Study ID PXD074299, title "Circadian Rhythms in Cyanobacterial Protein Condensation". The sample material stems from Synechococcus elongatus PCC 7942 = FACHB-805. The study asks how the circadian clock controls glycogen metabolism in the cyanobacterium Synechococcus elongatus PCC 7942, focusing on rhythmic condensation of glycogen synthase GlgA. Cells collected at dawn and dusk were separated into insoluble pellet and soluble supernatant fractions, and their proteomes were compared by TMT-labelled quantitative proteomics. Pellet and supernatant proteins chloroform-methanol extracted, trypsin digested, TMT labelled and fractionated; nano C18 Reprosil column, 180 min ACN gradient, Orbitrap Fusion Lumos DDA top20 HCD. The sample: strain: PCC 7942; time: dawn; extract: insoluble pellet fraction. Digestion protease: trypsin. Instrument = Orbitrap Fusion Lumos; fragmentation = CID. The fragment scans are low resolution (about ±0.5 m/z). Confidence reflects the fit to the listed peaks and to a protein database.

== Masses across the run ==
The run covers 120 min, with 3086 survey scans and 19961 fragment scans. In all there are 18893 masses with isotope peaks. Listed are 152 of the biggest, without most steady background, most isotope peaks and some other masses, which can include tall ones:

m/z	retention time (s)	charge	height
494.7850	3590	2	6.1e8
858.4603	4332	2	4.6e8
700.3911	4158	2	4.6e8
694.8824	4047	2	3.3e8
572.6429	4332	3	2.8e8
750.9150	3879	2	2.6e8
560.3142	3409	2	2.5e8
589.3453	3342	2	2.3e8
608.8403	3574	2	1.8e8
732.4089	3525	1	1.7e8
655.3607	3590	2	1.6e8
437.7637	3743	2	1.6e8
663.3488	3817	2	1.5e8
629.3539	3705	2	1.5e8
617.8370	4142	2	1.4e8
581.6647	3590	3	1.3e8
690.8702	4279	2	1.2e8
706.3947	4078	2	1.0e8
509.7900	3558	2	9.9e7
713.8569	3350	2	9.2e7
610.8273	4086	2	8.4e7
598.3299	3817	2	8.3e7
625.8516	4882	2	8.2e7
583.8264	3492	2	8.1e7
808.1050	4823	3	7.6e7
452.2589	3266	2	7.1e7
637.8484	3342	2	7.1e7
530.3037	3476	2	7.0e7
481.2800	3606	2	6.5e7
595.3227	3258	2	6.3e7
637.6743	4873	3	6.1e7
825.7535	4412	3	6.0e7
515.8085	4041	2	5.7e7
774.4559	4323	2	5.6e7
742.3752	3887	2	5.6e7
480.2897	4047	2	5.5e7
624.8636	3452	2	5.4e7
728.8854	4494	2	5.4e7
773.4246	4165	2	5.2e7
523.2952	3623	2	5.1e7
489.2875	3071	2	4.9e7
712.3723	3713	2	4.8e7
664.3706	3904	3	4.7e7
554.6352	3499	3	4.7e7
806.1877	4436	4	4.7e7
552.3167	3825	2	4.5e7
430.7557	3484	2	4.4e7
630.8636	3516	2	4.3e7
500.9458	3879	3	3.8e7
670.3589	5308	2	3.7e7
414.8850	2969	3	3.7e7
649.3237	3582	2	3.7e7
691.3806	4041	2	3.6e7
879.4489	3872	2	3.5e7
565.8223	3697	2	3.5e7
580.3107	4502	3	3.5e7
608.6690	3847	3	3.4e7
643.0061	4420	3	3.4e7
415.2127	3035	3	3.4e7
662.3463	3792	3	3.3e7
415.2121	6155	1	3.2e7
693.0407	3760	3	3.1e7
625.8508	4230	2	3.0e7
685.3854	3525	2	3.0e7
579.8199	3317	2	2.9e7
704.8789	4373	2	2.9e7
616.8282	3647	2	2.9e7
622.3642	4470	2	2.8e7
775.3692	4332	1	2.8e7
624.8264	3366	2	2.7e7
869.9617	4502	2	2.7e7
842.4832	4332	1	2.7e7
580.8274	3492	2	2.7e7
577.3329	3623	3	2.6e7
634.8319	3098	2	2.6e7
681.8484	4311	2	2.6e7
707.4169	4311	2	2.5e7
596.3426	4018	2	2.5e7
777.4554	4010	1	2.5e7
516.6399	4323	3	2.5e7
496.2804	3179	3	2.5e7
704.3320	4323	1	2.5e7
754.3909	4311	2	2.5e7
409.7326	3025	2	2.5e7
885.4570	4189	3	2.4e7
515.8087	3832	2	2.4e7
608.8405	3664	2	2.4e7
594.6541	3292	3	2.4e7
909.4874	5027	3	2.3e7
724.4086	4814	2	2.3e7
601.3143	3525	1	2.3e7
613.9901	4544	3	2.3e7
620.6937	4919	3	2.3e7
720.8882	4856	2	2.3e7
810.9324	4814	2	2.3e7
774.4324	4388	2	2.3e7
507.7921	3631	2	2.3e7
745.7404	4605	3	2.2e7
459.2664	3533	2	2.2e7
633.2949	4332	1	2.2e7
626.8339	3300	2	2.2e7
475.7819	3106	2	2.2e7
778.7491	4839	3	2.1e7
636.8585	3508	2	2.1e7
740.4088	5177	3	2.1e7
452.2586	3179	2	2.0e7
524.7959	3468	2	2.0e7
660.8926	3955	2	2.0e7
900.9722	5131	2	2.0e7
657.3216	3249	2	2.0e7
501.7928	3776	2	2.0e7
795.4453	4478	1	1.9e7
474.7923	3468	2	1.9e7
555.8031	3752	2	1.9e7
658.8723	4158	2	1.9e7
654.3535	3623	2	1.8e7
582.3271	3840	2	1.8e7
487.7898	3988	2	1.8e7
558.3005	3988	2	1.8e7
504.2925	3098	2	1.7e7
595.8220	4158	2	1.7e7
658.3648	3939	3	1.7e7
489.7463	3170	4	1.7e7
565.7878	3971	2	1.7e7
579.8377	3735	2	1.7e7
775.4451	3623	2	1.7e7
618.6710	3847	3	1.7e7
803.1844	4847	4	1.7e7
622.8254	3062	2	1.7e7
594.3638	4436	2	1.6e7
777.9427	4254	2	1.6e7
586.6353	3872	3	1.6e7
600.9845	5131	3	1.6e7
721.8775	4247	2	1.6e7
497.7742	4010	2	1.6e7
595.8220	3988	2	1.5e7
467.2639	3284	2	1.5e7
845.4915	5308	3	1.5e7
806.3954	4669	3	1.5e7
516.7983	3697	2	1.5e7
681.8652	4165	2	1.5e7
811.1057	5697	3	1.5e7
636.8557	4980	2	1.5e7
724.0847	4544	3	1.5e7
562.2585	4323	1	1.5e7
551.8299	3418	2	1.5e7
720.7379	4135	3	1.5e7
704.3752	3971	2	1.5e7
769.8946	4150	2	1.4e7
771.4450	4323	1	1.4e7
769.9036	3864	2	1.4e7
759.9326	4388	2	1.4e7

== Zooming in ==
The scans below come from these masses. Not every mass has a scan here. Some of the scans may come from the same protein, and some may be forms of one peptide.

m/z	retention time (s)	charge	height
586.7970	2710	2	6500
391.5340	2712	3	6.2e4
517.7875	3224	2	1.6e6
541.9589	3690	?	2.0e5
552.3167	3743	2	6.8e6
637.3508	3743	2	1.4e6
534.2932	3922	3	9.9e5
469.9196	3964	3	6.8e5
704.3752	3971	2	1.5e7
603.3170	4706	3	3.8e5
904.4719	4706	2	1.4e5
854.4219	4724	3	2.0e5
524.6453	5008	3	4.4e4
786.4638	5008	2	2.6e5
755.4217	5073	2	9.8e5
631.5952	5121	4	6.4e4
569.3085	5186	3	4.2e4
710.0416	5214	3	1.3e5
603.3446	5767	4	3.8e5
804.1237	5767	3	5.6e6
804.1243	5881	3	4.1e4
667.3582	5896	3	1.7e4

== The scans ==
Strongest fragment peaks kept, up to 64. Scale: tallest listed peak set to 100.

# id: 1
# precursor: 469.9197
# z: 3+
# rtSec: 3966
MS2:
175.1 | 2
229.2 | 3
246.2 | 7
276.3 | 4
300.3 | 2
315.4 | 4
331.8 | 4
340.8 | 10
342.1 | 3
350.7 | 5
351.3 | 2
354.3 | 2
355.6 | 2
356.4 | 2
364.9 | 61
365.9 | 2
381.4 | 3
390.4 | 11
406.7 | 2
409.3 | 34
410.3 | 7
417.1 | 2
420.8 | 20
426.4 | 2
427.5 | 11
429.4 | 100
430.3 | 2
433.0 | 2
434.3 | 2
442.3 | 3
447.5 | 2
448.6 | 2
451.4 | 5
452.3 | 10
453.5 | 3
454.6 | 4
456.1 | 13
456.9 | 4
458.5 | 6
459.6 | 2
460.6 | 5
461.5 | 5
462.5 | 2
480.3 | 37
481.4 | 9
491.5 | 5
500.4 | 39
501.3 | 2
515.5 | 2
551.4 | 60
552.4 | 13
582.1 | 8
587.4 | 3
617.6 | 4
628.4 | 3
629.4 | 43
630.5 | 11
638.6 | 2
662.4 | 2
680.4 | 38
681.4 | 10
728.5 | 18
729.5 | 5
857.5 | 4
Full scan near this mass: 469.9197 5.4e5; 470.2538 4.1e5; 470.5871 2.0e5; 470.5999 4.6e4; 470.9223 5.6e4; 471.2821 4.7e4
What each peak is:
246.2,y2 +AR
409.3,y3 +Y
480.3,y4 +A
551.4,y5 +A
276.3,y5^2
680.4,y6 +E
340.8,y6^2
390.4,y7^2 +V
447.5,y8^2 +N
458.5,b2 +[+229.1629]-DL
515.5,b3 +G
629.4,b4 +N
728.5,b5 +V
364.9,b5^2
857.5,b6 +E
429.4,b6^2
500.4,b8^2 +AA
582.1,b9^2 +Y
229.2,y2-17
410.3,y3 M+1
459.6,b2 M+1
481.4,y4 M+1
552.4,y5 M+1
630.5,b4 M+1
681.4,y6 M+1
729.5,b5 M+1
Candidate: [+229.1629]-DLGNVEAAYAR, probability 99%
From: Phosphoribosylaminoimidazole-succinocarboxamide synthase (purC, Q31PR2)

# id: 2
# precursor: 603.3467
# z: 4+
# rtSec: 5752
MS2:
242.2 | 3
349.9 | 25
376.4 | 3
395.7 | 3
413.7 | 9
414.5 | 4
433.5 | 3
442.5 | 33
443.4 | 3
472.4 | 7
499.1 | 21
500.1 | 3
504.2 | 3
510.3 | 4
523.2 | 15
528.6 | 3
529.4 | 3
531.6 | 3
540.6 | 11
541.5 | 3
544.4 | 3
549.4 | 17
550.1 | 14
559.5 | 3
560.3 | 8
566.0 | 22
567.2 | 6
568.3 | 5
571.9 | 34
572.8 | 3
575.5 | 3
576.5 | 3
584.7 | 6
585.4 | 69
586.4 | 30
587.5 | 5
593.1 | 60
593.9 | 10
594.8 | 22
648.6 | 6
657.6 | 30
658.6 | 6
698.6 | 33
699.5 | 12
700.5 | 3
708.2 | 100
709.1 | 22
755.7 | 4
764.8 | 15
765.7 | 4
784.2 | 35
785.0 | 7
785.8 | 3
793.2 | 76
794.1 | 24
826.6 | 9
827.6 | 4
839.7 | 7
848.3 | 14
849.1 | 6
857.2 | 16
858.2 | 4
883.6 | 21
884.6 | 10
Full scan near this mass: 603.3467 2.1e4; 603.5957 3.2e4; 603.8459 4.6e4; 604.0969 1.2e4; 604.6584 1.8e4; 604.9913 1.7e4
What each peak is:
544.4,y9^2
593.1,y10^2 +P
657.6,y11^2 +E
708.2,y12^2 +T
764.8,y13^2 +L
793.2,y14^2 +G
857.2,y15^2 +Q
571.9,y15^3
472.4,b2 +[+229.1629]-LE
585.4,b3 +I
698.6,b4 +L
826.6,b5 +Q
883.6,b6 +G
499.1,b7^2 +L
784.2,y14-18^2
586.4,b3 M+1
699.5,b4 M+1
827.6,b5 M+1
884.6,b6 M+1
Candidate: [+229.1629]-LEILQGLTEPITLYHLGDR, probability 99%
From: Threonine--tRNA ligase (thrS, Q31JY3)

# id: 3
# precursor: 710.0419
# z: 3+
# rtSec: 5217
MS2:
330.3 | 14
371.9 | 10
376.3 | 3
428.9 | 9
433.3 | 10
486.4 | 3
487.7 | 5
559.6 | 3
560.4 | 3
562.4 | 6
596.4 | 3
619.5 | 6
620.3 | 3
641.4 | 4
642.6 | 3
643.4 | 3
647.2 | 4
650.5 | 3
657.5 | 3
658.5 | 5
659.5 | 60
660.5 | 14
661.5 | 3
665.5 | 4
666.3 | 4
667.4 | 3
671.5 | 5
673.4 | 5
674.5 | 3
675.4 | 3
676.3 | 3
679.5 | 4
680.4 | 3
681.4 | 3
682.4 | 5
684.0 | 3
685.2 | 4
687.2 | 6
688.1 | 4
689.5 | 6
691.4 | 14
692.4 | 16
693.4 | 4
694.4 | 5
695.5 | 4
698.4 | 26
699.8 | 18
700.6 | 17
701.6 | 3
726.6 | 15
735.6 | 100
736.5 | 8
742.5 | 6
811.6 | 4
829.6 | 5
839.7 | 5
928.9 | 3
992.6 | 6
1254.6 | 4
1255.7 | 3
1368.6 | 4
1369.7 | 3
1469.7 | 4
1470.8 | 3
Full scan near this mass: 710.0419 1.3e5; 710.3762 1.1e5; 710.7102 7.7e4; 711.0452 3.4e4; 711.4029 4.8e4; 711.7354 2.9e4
What each peak is:
376.3,y1 +K[+229.1629]
433.3,y2 +G
562.4,y3 +E
659.5,y4 +P
330.3,y4^2
650.5,y9^2
671.5,b4
829.6,b6 +AS
992.6,b7 +Y
1254.6,b9 +FD
1469.7,b11 +NT
735.6,b11^2
428.9,y6-18^2
811.6,b6-18
726.6,b11-18^2
371.9,b5^2 or y5-18^2
660.5,y4 M+1
1255.7,b9 M+1
1470.8,b11 M+1
Candidate: [+229.1629]-AAWIASYFDNTPEGK[+229.1629], probability 99%
From: Potassium-transporting ATPase ATP-binding subunit (kdpB, Q31MM0)

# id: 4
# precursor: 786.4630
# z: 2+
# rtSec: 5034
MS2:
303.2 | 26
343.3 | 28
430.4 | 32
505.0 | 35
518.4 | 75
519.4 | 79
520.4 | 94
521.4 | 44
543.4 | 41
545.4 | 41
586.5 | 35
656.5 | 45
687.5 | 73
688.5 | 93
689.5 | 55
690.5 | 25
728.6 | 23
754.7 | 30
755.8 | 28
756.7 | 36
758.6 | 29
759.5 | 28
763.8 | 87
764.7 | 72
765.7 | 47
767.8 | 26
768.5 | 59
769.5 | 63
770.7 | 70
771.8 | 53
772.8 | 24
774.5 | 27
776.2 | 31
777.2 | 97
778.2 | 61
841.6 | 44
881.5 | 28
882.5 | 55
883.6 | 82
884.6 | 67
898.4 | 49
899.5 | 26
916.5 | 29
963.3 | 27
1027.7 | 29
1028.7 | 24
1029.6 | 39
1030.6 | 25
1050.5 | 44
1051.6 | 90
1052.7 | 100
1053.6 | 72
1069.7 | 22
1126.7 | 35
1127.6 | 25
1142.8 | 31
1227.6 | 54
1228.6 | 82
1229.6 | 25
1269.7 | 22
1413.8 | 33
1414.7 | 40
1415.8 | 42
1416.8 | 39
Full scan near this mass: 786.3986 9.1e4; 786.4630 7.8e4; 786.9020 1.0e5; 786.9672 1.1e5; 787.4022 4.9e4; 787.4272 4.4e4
What each peak is:
545.4,y5
916.5,y8 +EIE
1029.6,y9 +L
1142.8,y10 +I
430.4,b2 +[+229.1629]-TV
543.4,b3 +I
656.5,b4 +L
1027.7,b7 +EIE
1269.7,b9 +LE
303.2,y3 or a1
777.2,p-18^2
1028.7,b7 M+1
1030.6,y9 M+1
Candidate: [+229.1629]-TVILEIELEGAR, probability 98%
From: Guanylate kinase (gmk, Q8KPQ7)

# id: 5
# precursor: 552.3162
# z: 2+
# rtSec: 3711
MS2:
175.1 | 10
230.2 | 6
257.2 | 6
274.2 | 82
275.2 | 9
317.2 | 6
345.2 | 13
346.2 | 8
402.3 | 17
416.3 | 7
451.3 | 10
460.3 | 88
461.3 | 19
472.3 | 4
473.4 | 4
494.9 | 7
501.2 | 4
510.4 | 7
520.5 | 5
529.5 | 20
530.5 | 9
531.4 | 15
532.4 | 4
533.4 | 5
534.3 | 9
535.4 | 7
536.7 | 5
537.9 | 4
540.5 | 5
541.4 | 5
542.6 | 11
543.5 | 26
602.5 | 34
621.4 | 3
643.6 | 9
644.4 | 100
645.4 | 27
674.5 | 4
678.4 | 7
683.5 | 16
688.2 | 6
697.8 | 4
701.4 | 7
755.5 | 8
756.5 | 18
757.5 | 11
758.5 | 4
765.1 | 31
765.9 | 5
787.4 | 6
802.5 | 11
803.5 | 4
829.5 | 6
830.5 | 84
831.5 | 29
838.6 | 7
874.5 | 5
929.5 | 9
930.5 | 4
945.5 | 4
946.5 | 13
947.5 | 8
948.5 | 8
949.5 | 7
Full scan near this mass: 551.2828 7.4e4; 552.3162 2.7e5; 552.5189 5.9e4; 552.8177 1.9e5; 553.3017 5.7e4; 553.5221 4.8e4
What each peak is:
175.1,y1 +R
274.2,y2 +V
460.3,y4 +GE
787.4,y7 +VLN[+0.9840]
317.2,b1 +[+229.1629]-S
416.3,b2 +V
529.5,b3 +L
644.4,b4 +N[+0.9840]
701.4,b5 +G
830.5,b6 +E
929.5,b7 +V
257.2,y2-17
802.5,a6
543.5,p-18^2
461.3,y4 M+1
530.5,b3 M+1
645.4,b4 M+1
831.5,b6 M+1
930.5,b7 M+1
Candidate: [+229.1629]-SVLN[+0.9840]GEVR, probability 99%
From: UTP--glucose-1-phosphate uridylyltransferase (cugP, Q31LR6)

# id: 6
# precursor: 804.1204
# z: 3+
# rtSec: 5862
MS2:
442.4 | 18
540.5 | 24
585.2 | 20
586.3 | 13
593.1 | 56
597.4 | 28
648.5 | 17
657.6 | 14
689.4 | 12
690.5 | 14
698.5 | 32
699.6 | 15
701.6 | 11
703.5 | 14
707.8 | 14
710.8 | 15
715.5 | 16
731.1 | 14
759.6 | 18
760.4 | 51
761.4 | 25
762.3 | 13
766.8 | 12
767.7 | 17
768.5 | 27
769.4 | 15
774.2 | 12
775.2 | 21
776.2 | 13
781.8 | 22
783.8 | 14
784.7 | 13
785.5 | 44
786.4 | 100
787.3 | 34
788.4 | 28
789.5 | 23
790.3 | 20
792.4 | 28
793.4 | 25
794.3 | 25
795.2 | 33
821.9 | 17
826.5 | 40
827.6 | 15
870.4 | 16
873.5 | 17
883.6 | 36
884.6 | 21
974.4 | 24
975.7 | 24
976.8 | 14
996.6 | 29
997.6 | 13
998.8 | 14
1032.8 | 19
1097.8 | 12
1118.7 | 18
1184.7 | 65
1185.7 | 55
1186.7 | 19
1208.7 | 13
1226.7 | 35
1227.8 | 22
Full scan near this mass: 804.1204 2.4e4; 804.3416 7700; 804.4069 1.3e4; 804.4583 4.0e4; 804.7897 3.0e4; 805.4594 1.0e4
Same neutral mass as scan 2, at another charge, but 2 min later. Shared peaks include that scan's b4, b5, b6, y10^2 and y11^2.
What each peak is:
597.4,y5
760.4,y6 +Y
873.5,y7 +L
1184.7,y10 +PIT
593.1,y10^2
657.6,y11^2 +E
698.5,b4
826.5,b5 +Q
883.6,b6 +G
996.6,b7 +L
1097.8,b8 +T
1226.7,b9 +E
1032.8,b16^2
1118.7,b18^2 +GD
1208.7,b9-18
699.6,b4 M+1
761.4,y6 M+1
827.6,b5 M+1
884.6,b6 M+1
997.6,b7 M+1
1185.7,y10 M+1
1227.8,b9 M+1
Candidate: [+229.1629]-LEILQGLTEPITLYHLGDR, probability 99%
From: Threonine--tRNA ligase (thrS, Q31JY3)

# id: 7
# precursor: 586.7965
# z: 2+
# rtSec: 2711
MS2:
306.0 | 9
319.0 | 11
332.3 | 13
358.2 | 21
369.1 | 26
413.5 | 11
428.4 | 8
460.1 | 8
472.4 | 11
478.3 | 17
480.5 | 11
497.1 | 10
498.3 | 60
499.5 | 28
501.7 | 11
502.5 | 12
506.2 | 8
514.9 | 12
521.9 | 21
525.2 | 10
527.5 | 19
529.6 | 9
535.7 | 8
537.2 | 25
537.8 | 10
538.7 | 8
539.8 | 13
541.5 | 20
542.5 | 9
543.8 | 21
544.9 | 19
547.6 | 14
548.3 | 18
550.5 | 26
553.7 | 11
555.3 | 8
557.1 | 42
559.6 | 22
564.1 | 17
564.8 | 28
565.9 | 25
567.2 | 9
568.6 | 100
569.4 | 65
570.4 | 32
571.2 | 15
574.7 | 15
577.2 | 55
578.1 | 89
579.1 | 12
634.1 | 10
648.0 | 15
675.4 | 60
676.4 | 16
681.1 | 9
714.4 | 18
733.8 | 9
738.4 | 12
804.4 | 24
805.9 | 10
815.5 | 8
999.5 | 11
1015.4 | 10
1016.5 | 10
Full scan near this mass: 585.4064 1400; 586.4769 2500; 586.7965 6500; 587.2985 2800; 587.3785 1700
What each peak is:
498.3,y4
714.4,y6 +TD
815.5,y7 +T
358.2,b1 +[+229.1629]-Q
675.4,b4 +TTD
804.4,b5 +E
578.1,p-18^2
676.4,b4 M+1
Candidate: [+229.1629]-QTTDEHGR, probability 95%
From: PRC-barrel domain-containing protein (Synpcc7942_0002, Q31SD5)

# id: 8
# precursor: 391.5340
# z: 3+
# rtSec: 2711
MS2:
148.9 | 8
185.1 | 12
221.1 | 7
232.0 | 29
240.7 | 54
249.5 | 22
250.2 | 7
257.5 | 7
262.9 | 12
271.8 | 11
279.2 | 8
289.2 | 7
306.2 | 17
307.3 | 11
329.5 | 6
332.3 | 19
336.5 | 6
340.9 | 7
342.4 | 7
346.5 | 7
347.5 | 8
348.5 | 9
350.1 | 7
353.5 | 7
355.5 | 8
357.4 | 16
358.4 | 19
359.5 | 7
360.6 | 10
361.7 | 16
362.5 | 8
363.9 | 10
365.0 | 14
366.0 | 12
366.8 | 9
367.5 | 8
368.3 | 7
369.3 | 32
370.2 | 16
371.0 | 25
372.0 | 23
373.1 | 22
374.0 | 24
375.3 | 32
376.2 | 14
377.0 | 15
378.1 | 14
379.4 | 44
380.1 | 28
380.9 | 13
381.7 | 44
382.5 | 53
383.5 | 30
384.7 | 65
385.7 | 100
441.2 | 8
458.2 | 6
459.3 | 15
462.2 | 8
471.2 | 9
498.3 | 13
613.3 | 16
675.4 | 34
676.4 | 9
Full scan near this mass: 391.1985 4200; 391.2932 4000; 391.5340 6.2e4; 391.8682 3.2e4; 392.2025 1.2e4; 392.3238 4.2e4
What each peak is:
369.3,y3 +HGR
498.3,y4 +E
613.3,y5 +D
459.3,b2 +[+229.1629]-QT
675.4,b4 +TD
471.2,b6^2 +EH
385.7,p-18^3
676.4,b4 M+1
Candidate: [+229.1629]-QTTDEHGR, probability 99%
From: PRC-barrel domain-containing protein (Synpcc7942_0002, Q31SD5)

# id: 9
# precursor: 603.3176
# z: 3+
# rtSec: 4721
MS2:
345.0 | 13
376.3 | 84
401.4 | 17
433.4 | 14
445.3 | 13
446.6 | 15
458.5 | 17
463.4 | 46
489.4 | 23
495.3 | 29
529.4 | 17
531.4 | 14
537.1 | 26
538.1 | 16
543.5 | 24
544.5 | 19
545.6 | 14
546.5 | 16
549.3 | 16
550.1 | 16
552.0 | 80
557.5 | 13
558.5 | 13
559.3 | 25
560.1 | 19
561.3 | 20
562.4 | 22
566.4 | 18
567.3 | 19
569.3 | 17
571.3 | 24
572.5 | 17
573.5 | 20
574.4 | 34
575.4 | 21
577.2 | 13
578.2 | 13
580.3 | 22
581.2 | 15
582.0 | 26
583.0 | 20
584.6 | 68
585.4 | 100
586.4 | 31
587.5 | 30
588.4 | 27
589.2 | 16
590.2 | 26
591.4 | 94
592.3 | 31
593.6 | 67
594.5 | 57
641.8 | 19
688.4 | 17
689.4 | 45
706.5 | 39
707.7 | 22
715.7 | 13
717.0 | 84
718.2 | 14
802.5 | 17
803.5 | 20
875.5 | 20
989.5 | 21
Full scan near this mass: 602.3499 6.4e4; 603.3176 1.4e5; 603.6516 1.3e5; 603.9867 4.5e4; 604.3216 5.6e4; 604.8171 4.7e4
What each peak is:
376.3,y1 +K[+229.1629]
463.4,y2 +S
591.4,y3 +Q
706.5,y4 +D
689.4,b4
875.5,b5 +W
989.5,b6 +N
495.3,b6^2
552.0,b7^2 +L
717.0,b10^2 +DQS
445.3,y2-18
574.4,y3-17
688.4,y4-18
592.3,y3 M+1
707.7,y4 M+1
Candidate: [+229.1629]-SEGWWNLDQSK[+229.1629], probability 99%
From: Protease (Synpcc7942_0481, Q31R06)

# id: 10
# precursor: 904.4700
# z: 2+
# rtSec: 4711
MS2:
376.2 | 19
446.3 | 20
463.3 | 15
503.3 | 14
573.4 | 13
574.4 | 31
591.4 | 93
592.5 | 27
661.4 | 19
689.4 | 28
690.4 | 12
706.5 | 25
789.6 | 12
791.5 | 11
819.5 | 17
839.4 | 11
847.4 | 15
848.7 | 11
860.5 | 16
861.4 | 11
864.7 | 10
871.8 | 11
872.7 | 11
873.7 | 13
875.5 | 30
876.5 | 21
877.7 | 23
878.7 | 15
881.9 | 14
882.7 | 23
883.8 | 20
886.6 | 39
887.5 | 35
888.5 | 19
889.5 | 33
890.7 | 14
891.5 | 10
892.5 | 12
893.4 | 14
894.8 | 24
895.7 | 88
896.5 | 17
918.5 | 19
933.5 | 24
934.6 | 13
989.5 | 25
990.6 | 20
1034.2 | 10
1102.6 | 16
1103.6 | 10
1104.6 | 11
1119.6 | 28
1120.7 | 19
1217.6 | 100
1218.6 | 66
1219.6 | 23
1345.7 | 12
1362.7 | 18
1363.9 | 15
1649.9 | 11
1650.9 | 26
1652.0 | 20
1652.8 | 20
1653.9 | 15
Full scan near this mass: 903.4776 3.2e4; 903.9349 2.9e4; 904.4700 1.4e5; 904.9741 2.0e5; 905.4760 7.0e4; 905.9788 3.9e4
Same neutral mass as scan 9, in a different charge state and at about the same time. Shared peaks include that scan's b4, b5, b6, y1, y2, y3 and y4.
What each peak is:
376.2,y1 +K[+229.1629]
463.3,y2 +S
591.4,y3 +Q
706.5,y4 +D
819.5,y5 +L
933.5,y6 +N
1119.6,y7 +W
1362.7,y9 +GW
446.3,b2 +[+229.1629]-SE
503.3,b3 +G
689.4,b4 +W
875.5,b5 +W
989.5,b6 +N
1102.6,b7 +L
1217.6,b8 +D
573.4,y3-18
574.4,y3-17
661.4,a4
1345.7,b9 or y9-17
895.7,p-18^2
592.5,y3 M+1
690.4,b4 M+1
876.5,b5 M+1
934.6,y6 M+1
1103.6,b7 M+1
1120.7,y7 M+1
1218.6,b8 M+1
1363.9,y9 M+1
Candidate: [+229.1629]-SEGWWNLDQSK[+229.1629], probability 99%
From: Protease (Synpcc7942_0481, Q31R06)

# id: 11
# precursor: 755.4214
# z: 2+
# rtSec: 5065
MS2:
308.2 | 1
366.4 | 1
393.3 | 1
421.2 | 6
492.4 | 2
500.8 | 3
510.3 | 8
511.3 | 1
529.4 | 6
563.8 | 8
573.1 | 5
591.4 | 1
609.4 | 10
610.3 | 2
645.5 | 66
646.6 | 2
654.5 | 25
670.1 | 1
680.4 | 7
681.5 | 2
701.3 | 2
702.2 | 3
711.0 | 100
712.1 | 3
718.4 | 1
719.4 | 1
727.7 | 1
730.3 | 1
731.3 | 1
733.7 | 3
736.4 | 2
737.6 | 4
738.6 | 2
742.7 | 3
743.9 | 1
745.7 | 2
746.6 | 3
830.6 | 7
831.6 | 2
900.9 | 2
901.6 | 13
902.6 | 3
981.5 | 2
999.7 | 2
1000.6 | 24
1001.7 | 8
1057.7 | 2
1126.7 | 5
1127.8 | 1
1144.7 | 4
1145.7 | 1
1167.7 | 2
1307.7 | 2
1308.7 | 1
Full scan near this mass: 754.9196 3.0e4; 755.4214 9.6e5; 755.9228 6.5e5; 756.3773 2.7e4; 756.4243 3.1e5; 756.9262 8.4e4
What each peak is:
510.3,y5
609.4,y6 +V
680.4,y7 +A
529.4,b3 +[+229.1629]-LSV
830.6,b6 +SDV
901.6,b7 +A
1000.6,b8 +V
1057.7,b9 +G
1144.7,b10 +S
1307.7,b11 +Y
492.4,y5-18
1126.7,b10-18
746.6,p-18^2
511.3,y5 M+1
610.3,y6 M+1
681.5,y7 M+1
831.6,b6 M+1
902.6,b7 M+1
1001.7,b8 M+1
1127.8,b10-18 M+1
1145.7,b10 M+1
1308.7,b11 M+1
Candidate: [+229.1629]-LSVSDVAVGSYLA, probability 99%
From: Glutathione S-transferase (Synpcc7942_1256, Q31NT3)

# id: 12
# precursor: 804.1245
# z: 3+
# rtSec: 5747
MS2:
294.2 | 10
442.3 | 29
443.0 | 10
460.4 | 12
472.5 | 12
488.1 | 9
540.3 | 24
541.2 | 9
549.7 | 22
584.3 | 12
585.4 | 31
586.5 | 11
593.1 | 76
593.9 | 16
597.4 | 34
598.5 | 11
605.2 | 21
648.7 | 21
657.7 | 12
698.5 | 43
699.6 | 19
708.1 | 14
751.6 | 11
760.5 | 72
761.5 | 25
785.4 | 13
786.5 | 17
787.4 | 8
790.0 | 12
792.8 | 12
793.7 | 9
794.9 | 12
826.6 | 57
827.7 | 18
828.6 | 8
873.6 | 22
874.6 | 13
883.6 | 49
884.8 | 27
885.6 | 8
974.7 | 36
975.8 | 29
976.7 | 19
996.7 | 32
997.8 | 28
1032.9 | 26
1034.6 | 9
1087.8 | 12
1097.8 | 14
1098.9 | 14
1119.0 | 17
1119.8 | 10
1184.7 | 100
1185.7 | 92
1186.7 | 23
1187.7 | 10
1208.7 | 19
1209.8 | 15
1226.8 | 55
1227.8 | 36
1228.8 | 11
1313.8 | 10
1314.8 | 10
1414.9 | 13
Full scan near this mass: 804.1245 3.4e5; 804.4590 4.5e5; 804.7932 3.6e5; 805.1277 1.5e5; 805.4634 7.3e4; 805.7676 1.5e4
The same neutral mass as scan 2, at another charge and at about the same time. Shared peaks include that scan's b3, b4, b5, b6, y10^2, y11^2 and y12^2.
What each peak is:
460.4,y4
597.4,y5 +H
760.5,y6 +Y
873.6,y7 +L
974.7,y8 +T
1184.7,y10 +PI
593.1,y10^2
1313.8,y11 +E
657.7,y11^2
1414.9,y12 +T
708.1,y12^2
1034.6,y18^2
585.4,b3 +[+229.1629]-LEI
698.5,b4 +L
826.6,b5 +Q
883.6,b6 +G
996.7,b7 +L
1097.8,b8 +T
1226.8,b9 +E
1032.9,b16^2
1119.0,b18^2 +GD
472.5,b2 or y12^3
586.5,b3 M+1
598.5,y5 M+1
699.6,b4 M+1
761.5,y6 M+1
827.7,b5 M+1
874.6,y7 M+1
884.8,b6 M+1
1185.7,y10 M+1
1227.8,b9 M+1
1314.8,y11 M+1
Candidate: [+229.1629]-LEILQGLTEPITLYHLGDR, probability 99%
From: Threonine--tRNA ligase (thrS, Q31JY3)

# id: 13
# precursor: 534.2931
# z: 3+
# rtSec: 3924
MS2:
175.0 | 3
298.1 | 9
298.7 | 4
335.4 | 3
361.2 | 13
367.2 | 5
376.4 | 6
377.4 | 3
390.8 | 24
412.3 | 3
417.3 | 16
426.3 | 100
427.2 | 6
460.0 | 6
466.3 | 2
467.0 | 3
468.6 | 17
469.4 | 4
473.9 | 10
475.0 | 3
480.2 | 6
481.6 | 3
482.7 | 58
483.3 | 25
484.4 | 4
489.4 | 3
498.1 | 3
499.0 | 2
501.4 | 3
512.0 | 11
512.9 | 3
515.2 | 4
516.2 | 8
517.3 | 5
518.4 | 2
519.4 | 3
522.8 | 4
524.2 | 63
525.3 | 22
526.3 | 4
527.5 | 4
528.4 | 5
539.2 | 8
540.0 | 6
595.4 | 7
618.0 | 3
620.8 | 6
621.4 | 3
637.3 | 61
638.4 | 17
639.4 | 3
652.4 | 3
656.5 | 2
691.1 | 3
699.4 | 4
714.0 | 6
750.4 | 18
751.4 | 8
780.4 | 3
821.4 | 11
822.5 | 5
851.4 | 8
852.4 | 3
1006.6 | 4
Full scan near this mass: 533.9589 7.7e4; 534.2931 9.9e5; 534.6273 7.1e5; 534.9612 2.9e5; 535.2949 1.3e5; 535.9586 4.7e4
What each peak is:
175.0,y1 +R
361.2,y3 +AD
524.2,y4 +Y
637.3,y5 +L
750.4,y6 +I
821.4,y7 +A
1006.6,y9 +GQ
367.2,b1 +[+229.1629]-H
480.2,b2 +I
595.4,b3 +N[+0.9840]
298.1,b3^2
652.4,b4 +G
780.4,b5 +Q
390.8,b5^2
851.4,b6 +A
426.3,b6^2
482.7,b7^2 +I
539.2,b8^2 +L
620.8,b9^2 +Y
656.5,b10^2 +A
714.0,b11^2 +D
417.3,b6-18^2
473.9,b7-18^2
525.3,y4 M+1
638.4,y5 M+1
751.4,y6 M+1
822.5,y7 M+1
852.4,b6 M+1
Candidate: [+229.1629]-HIN[+0.9840]GQAILYADR, probability 98%
From: UvrABC system protein B (uvrB, Q31QS4)

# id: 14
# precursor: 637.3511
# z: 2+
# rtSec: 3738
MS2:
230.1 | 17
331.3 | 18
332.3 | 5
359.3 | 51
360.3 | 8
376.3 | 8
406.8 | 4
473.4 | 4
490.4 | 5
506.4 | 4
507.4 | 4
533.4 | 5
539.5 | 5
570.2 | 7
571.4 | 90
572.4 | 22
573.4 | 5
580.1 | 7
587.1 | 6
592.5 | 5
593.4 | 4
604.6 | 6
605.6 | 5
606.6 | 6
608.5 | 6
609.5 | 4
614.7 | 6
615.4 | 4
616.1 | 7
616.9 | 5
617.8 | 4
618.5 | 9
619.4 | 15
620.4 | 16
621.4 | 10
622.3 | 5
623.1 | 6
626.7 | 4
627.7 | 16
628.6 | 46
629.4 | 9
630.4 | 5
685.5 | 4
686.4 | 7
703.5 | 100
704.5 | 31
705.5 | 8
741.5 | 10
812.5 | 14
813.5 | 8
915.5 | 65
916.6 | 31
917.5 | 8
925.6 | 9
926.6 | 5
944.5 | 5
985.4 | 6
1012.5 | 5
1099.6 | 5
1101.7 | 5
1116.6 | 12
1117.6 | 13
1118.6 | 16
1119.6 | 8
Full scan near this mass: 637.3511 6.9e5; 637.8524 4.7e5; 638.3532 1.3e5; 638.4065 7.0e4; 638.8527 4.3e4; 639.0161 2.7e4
What each peak is:
533.4,y5
703.5,y7 +GL
915.5,y9 +PD
359.3,b1 +[+229.1629]-E
571.4,b3 +PD
741.5,b5 +GL
812.5,b6 +A
925.6,b7 +L
1012.5,b8 +S
1099.6,b9 +S
685.5,y7-18
686.4,y7-17
331.3,a1 or y3-18
628.6,p-18^2
360.3,b1 M+1
572.4,b3 M+1
704.5,y7 M+1
813.5,b6 M+1
916.6,y9 M+1
926.6,b7 M+1
Candidate: [+229.1629]-EPDGLALSSR, probability 99%
From: Bifunctional pantoate ligase/cytidylate kinase (panC/cmk, Q31P38)

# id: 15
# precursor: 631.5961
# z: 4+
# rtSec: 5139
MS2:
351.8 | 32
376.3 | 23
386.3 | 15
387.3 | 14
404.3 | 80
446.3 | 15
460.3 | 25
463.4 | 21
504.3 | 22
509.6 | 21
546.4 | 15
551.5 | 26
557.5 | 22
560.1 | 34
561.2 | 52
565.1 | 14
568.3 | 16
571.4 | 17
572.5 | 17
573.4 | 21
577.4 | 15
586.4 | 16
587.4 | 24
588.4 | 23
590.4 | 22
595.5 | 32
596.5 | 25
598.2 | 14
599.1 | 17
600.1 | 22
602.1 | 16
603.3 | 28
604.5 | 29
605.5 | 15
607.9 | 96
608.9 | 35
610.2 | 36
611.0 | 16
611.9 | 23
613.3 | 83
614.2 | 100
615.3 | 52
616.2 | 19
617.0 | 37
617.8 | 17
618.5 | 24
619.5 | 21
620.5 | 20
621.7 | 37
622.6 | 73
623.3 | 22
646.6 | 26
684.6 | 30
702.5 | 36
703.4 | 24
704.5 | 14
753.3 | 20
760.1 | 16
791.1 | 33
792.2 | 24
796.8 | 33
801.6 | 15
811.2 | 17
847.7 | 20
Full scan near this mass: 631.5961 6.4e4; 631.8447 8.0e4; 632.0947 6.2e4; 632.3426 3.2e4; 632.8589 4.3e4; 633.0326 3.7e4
What each peak is:
376.3,y1 +K[+229.1629]
504.3,y2 +Q
702.5,y4 +PT
646.6,y9^2
617.0,b9^2
791.1,b12^2 +GQY
847.7,b13^2 +L
607.9,b9-18^2
Candidate: [+229.1629]-SVDC[+57.0215]DIVTIGQYLQPTQK[+229.1629], probability 90%
From: Lipoyl synthase (lipA, Q31QU5)

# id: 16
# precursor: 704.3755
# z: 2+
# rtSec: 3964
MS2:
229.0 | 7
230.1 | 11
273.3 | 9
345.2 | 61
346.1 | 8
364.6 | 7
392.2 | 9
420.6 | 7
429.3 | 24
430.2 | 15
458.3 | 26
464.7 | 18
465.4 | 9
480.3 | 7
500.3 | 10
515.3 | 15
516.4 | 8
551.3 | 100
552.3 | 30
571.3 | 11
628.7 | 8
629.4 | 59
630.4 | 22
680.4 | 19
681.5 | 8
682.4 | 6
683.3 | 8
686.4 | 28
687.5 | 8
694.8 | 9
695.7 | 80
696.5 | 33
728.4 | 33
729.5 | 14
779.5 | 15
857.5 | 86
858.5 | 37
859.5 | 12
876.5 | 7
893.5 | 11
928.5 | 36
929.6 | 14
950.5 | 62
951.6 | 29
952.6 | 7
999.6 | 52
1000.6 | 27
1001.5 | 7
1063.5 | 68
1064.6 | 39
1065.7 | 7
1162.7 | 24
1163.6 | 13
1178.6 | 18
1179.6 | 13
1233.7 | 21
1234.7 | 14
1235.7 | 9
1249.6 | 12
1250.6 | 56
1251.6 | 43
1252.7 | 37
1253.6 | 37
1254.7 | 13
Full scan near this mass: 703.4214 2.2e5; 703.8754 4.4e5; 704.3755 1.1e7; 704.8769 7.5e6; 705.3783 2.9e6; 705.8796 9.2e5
The same neutral mass as scan 1, in a different charge state and at about the same time. The peaks in common include that scan's b2, b3, b4, b5, b6, y4, y5 and y6.
What each peak is:
480.3,y4
551.3,y5 +A
680.4,y6 +E
779.5,y7 +V
893.5,y8 +N
950.5,y9 +G
1063.5,y10 +L
345.2,b1 +[+229.1629]-D
458.3,b2 +L
515.3,b3 +G
629.4,b4 +N
728.4,b5 +V
857.5,b6 +E
928.5,b7 +A
999.6,b8 +A
1162.7,b9 +Y
1233.7,b10 +A
229.0,y2-17
392.2,y3-17
876.5,y8-17
695.7,p-18^2
552.3,y5 M+1
630.4,b4 M+1
681.5,y6 M+1
729.5,b5 M+1
858.5,b6 M+1
929.6,b7 M+1
951.6,y9 M+1
1000.6,b8 M+1
1064.6,y10 M+1
1163.6,b9 M+1
1234.7,b10 M+1
Candidate: [+229.1629]-DLGNVEAAYAR, probability 99%
From: Phosphoribosylaminoimidazole-succinocarboxamide synthase (purC, Q31PR2)

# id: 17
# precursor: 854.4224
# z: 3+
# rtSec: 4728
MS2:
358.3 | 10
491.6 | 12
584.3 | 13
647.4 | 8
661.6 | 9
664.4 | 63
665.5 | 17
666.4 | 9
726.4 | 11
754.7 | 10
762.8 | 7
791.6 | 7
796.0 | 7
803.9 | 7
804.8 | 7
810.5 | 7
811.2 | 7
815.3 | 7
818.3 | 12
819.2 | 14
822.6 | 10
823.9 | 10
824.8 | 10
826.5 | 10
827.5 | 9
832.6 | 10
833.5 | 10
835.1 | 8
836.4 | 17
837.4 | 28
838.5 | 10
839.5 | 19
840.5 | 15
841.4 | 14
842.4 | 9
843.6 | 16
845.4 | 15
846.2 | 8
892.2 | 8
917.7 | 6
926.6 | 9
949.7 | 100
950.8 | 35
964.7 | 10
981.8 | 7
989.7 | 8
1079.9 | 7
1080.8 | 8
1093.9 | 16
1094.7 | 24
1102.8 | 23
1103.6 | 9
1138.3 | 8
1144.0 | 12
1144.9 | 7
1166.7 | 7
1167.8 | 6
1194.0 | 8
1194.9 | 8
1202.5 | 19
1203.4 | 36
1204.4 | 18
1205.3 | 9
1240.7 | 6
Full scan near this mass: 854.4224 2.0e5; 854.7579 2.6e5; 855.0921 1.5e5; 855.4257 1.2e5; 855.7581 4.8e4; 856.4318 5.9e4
What each peak is:
664.4,y5
926.6,y7 +FD
1240.7,y9 +WQ
989.7,y15^2
1102.8,y17^2 +PE
1138.3,y18^2 +A
358.3,b2 +[+229.1629]-GA
584.3,b4 +PE
981.8,b7 +QLR
491.6,b7^2
661.6,b10^2 +PGW
754.7,b11^2 +W
818.3,b12^2 +Q
892.2,b13^2 +F
949.7,b14^2 +D
1144.0,b17^2 +C[+57.0215]EV
1194.0,b18^2 +T
665.5,y5 M+1
Candidate: [+229.1629]-GAPEQLRPGWWQFDC[+57.0215]EVTR, probability 99%
From: Uncharacterized protein (Synpcc7942_2002, Q31LN7)

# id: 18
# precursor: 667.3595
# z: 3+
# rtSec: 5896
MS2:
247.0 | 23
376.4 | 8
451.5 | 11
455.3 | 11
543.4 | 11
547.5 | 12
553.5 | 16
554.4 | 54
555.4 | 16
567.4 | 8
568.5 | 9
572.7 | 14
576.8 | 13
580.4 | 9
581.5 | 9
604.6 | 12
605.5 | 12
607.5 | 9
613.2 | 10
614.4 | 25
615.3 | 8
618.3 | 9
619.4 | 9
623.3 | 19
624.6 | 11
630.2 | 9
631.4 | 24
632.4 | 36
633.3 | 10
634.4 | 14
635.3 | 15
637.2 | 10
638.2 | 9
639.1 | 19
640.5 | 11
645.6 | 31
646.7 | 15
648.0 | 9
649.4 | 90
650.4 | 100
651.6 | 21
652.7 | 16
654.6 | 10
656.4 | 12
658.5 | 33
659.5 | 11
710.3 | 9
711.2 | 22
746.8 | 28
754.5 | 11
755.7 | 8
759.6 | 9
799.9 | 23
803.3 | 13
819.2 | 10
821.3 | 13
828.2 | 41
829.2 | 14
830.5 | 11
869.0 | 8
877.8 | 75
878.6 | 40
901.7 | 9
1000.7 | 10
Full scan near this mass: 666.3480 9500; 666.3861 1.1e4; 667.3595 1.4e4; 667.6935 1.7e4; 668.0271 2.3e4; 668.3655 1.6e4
Against scan 11, this peptide measures about 490.23 Da heavier. Recurring here: scan 11's b6, b7 and b8.
What each peak is:
247.0,y2 +PM
580.4,y5 +AYV
830.5,b6
901.7,b7 +A
1000.7,b8 +V
654.6,b11^2 +GSY
711.2,b12^2 +L
746.8,b13^2 +A
828.2,b14^2 +Y
877.8,b15^2 +V
645.6,b11-18^2
Candidate: [+229.1629]-LSVSDVAVGSYLAYVPM, probability 75%; else another sequence or form, probability 25%
From: Glutathione S-transferase (Synpcc7942_1256, Q31NT3), if the peptide is right

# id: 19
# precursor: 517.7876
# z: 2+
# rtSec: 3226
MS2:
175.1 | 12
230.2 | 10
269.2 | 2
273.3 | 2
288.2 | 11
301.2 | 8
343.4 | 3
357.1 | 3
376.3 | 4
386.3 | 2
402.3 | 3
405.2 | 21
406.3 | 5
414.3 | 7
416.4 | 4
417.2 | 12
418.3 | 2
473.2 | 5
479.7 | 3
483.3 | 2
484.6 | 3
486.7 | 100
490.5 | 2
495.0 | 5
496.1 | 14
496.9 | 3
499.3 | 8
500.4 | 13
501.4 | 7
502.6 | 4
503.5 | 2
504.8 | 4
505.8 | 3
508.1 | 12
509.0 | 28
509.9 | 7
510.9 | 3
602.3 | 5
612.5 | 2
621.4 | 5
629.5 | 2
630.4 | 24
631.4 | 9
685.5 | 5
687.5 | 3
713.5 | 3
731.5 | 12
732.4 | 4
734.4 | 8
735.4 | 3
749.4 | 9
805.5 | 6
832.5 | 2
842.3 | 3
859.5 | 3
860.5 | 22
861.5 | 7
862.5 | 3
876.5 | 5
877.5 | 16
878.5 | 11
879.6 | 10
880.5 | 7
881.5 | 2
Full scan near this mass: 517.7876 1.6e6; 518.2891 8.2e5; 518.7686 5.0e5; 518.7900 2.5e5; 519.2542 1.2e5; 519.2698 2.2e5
What each peak is:
175.1,y1 +R
405.2,y3 +TE
621.4,y5 +SE
734.4,y6 +I
301.2,b1 +[+229.1629]-A
414.3,b2 +I
501.4,b3 +S
630.4,b4 +E
731.5,b5 +T
860.5,b6 +E
483.3,b3-18
713.5,b5-18
273.3,a1
386.3,a2
602.3,a4
832.5,a6
509.0,p-18^2
406.3,y3 M+1
631.4,b4 M+1
732.4,b5 M+1
735.4,y6 M+1
861.5,b6 M+1
Candidate: [+229.1629]-AISETER, probability 99%
From: UvrABC system protein B (uvrB, Q31QS4)

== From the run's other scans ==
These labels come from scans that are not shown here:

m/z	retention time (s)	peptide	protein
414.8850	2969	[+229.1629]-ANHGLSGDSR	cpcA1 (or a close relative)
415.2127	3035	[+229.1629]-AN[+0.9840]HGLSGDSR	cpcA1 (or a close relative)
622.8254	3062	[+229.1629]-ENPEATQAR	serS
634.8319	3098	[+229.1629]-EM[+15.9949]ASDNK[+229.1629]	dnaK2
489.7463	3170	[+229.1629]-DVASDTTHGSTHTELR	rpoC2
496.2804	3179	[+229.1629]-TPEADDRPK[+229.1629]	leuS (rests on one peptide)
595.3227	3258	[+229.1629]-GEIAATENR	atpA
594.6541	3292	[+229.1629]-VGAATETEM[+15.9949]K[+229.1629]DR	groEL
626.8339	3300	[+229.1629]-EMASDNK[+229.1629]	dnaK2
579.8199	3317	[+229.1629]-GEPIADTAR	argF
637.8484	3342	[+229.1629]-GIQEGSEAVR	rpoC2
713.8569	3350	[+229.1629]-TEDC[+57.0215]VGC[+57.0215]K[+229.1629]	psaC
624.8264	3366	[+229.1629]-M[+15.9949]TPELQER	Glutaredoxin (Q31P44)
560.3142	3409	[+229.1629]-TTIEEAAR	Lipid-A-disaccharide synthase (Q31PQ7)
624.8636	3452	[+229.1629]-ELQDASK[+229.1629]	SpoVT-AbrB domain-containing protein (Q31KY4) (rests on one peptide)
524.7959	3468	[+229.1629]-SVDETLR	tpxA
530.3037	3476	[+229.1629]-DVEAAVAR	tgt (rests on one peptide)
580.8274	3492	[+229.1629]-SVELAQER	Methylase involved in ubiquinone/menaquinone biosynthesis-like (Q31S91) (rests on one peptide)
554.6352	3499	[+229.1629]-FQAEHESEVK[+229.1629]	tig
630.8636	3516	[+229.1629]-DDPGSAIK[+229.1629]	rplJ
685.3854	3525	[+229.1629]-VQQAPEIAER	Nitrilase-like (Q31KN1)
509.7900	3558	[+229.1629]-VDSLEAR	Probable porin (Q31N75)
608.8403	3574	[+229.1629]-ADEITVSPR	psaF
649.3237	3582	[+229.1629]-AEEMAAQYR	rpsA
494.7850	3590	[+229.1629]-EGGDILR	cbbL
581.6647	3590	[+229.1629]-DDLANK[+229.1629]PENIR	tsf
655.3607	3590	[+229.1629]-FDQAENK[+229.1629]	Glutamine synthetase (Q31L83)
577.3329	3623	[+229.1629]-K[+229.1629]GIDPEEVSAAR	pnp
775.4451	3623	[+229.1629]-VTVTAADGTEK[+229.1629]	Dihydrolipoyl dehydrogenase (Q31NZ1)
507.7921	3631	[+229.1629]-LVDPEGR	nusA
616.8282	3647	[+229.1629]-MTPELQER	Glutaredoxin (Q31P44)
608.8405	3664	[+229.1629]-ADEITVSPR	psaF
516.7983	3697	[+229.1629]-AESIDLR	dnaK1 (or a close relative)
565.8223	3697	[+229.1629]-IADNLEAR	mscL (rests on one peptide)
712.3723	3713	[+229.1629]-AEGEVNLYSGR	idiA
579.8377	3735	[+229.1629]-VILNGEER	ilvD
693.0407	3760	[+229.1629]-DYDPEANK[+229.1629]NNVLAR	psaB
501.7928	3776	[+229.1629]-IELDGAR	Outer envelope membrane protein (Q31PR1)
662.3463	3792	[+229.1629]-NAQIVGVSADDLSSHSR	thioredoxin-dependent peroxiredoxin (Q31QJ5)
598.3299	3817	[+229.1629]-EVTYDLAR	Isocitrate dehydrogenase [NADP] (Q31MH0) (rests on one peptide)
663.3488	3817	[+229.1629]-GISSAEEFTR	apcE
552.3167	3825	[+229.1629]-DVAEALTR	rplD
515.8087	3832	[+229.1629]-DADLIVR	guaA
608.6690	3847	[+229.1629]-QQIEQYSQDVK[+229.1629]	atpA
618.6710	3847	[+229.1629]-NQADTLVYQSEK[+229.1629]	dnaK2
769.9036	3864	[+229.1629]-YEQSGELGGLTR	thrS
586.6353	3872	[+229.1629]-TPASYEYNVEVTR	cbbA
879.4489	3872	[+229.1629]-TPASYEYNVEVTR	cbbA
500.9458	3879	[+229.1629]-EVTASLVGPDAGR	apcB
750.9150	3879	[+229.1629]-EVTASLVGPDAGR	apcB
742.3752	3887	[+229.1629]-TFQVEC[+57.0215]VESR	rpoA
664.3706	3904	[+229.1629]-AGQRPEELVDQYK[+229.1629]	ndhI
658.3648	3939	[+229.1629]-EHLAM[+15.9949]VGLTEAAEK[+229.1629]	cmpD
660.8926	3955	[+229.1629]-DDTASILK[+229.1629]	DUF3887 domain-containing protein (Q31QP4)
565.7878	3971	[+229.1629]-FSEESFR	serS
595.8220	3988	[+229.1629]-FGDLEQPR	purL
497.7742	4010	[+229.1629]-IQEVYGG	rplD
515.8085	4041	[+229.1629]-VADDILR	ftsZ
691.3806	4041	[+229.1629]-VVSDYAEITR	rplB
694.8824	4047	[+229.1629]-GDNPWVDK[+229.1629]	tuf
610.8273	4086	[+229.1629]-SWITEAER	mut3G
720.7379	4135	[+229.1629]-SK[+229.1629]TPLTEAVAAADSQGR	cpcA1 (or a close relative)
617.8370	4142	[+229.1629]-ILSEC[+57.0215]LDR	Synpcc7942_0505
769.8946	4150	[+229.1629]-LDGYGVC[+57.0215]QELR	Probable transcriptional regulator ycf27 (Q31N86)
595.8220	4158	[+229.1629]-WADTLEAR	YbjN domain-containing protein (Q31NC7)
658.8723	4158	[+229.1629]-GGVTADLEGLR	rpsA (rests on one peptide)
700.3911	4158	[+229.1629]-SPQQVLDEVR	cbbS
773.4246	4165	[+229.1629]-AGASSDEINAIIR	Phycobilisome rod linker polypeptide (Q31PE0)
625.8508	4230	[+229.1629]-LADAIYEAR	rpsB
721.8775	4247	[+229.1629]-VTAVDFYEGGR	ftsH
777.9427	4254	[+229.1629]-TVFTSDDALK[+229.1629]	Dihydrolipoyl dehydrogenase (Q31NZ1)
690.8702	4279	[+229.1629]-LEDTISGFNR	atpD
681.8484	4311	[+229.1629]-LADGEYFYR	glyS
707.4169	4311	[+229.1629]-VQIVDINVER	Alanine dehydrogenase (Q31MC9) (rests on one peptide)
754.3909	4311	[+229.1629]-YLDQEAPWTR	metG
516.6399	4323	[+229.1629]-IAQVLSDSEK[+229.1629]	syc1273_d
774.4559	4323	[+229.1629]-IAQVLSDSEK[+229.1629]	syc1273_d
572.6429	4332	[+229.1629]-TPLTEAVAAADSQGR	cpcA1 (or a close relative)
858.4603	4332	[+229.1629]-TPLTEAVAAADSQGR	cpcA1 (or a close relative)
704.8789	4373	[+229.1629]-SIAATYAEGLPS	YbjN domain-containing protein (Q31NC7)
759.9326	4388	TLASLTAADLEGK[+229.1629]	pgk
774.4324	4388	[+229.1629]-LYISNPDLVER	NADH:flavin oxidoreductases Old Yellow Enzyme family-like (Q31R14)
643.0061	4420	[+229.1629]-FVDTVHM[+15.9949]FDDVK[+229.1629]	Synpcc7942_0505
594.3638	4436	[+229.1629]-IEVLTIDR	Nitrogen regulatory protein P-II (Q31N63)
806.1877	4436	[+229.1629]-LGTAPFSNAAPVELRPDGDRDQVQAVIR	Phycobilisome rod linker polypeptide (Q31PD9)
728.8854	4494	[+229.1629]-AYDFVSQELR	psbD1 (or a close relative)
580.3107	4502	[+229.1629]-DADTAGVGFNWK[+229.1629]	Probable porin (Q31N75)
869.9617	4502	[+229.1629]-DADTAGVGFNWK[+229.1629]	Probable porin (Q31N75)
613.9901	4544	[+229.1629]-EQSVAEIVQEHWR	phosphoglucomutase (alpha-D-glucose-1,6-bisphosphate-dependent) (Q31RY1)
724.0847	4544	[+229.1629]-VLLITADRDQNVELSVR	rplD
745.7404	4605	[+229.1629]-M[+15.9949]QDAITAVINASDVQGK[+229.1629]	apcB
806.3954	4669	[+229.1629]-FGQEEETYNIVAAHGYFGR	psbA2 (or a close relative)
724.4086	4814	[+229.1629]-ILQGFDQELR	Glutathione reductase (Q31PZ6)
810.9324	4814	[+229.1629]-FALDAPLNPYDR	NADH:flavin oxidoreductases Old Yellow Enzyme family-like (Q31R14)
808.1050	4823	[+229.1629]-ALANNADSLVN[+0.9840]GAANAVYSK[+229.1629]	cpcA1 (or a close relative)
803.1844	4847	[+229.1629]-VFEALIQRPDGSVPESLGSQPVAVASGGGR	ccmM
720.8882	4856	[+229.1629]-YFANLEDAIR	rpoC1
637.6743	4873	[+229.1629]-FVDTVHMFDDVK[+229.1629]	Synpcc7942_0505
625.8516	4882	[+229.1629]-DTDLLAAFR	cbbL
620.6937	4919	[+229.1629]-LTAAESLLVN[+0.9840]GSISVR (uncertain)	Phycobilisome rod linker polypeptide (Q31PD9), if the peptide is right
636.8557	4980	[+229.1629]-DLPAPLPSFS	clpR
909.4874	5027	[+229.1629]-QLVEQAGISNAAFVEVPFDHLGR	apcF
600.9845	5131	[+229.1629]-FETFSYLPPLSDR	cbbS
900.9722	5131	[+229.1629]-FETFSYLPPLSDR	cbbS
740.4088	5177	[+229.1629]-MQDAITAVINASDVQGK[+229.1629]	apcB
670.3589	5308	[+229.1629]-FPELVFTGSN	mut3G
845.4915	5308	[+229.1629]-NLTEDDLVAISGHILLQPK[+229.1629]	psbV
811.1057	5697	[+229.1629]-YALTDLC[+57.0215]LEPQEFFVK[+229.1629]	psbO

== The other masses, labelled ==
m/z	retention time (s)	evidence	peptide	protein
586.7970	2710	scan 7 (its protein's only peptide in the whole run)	[+229.1629]-QTTDEHGR	PRC-barrel domain-containing protein (Q31SD5) (rests on one peptide)
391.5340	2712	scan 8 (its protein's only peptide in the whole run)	[+229.1629]-QTTDEHGR	PRC-barrel domain-containing protein (Q31SD5) (rests on one peptide)
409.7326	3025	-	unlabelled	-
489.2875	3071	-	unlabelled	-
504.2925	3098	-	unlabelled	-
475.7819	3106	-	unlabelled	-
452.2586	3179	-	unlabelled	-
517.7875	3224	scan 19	[+229.1629]-AISETER	uvrB
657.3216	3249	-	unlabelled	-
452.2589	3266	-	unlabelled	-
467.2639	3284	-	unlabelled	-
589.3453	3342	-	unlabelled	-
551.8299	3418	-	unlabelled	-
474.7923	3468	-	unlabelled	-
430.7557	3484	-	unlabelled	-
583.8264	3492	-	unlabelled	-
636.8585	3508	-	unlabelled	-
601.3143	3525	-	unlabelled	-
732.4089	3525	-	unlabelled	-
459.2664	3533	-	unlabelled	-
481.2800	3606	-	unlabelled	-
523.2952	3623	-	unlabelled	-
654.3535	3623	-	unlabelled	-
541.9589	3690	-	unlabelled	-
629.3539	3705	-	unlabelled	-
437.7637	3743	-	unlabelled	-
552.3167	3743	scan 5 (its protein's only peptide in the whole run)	[+229.1629]-SVLN[+0.9840]GEVR	cugP (rests on one peptide)
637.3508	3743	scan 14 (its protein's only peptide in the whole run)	[+229.1629]-EPDGLALSSR	panC/cmk (rests on one peptide)
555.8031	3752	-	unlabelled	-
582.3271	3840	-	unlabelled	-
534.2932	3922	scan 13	[+229.1629]-HIN[+0.9840]GQAILYADR	uvrB
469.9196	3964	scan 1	[+229.1629]-DLGNVEAAYAR	purC
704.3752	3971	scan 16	[+229.1629]-DLGNVEAAYAR	purC
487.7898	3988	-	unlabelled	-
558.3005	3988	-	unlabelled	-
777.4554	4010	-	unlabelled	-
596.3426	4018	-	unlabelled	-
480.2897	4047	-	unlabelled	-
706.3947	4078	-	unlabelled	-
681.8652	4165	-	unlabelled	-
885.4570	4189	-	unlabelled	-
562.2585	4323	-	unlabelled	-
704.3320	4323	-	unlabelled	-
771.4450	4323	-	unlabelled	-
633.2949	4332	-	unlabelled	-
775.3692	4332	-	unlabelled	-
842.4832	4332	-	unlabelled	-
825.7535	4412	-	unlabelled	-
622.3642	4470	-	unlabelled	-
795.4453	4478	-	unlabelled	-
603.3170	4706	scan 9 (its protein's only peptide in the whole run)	[+229.1629]-SEGWWNLDQSK[+229.1629]	Protease (Q31R06) (rests on one peptide)
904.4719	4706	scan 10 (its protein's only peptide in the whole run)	[+229.1629]-SEGWWNLDQSK[+229.1629]	Protease (Q31R06) (rests on one peptide)
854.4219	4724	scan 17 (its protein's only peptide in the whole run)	[+229.1629]-GAPEQLRPGWWQFDC[+57.0215]EVTR	Uncharacterized protein (Q31LN7) (rests on one peptide)
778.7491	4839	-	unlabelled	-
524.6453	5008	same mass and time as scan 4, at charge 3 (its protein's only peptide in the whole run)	[+229.1629]-TVILEIELEGAR	gmk (rests on one peptide)
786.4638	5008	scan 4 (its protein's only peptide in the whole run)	[+229.1629]-TVILEIELEGAR	gmk (rests on one peptide)
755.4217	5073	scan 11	[+229.1629]-LSVSDVAVGSYLA	Glutathione S-transferase (Q31NT3)
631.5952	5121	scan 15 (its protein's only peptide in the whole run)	[+229.1629]-SVDC[+57.0215]DIVTIGQYLQPTQK[+229.1629]	lipA (rests on one peptide)
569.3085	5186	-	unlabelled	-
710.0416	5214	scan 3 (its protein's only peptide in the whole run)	[+229.1629]-AAWIASYFDNTPEGK[+229.1629]	kdpB (rests on one peptide)
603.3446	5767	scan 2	[+229.1629]-LEILQGLTEPITLYHLGDR	thrS
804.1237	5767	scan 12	[+229.1629]-LEILQGLTEPITLYHLGDR	thrS
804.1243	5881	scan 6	[+229.1629]-LEILQGLTEPITLYHLGDR	thrS
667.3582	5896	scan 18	[+229.1629]-LSVSDVAVGSYLAYVPM (uncertain)	Glutathione S-transferase (Q31NT3), if the peptide is right
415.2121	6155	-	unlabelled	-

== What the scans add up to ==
- Scans 13 and 19: 2 peptides of UvrABC system protein B (uvrB, Q31QS4). These scans cover residues 543-554 and 562-568 of its 666 residues.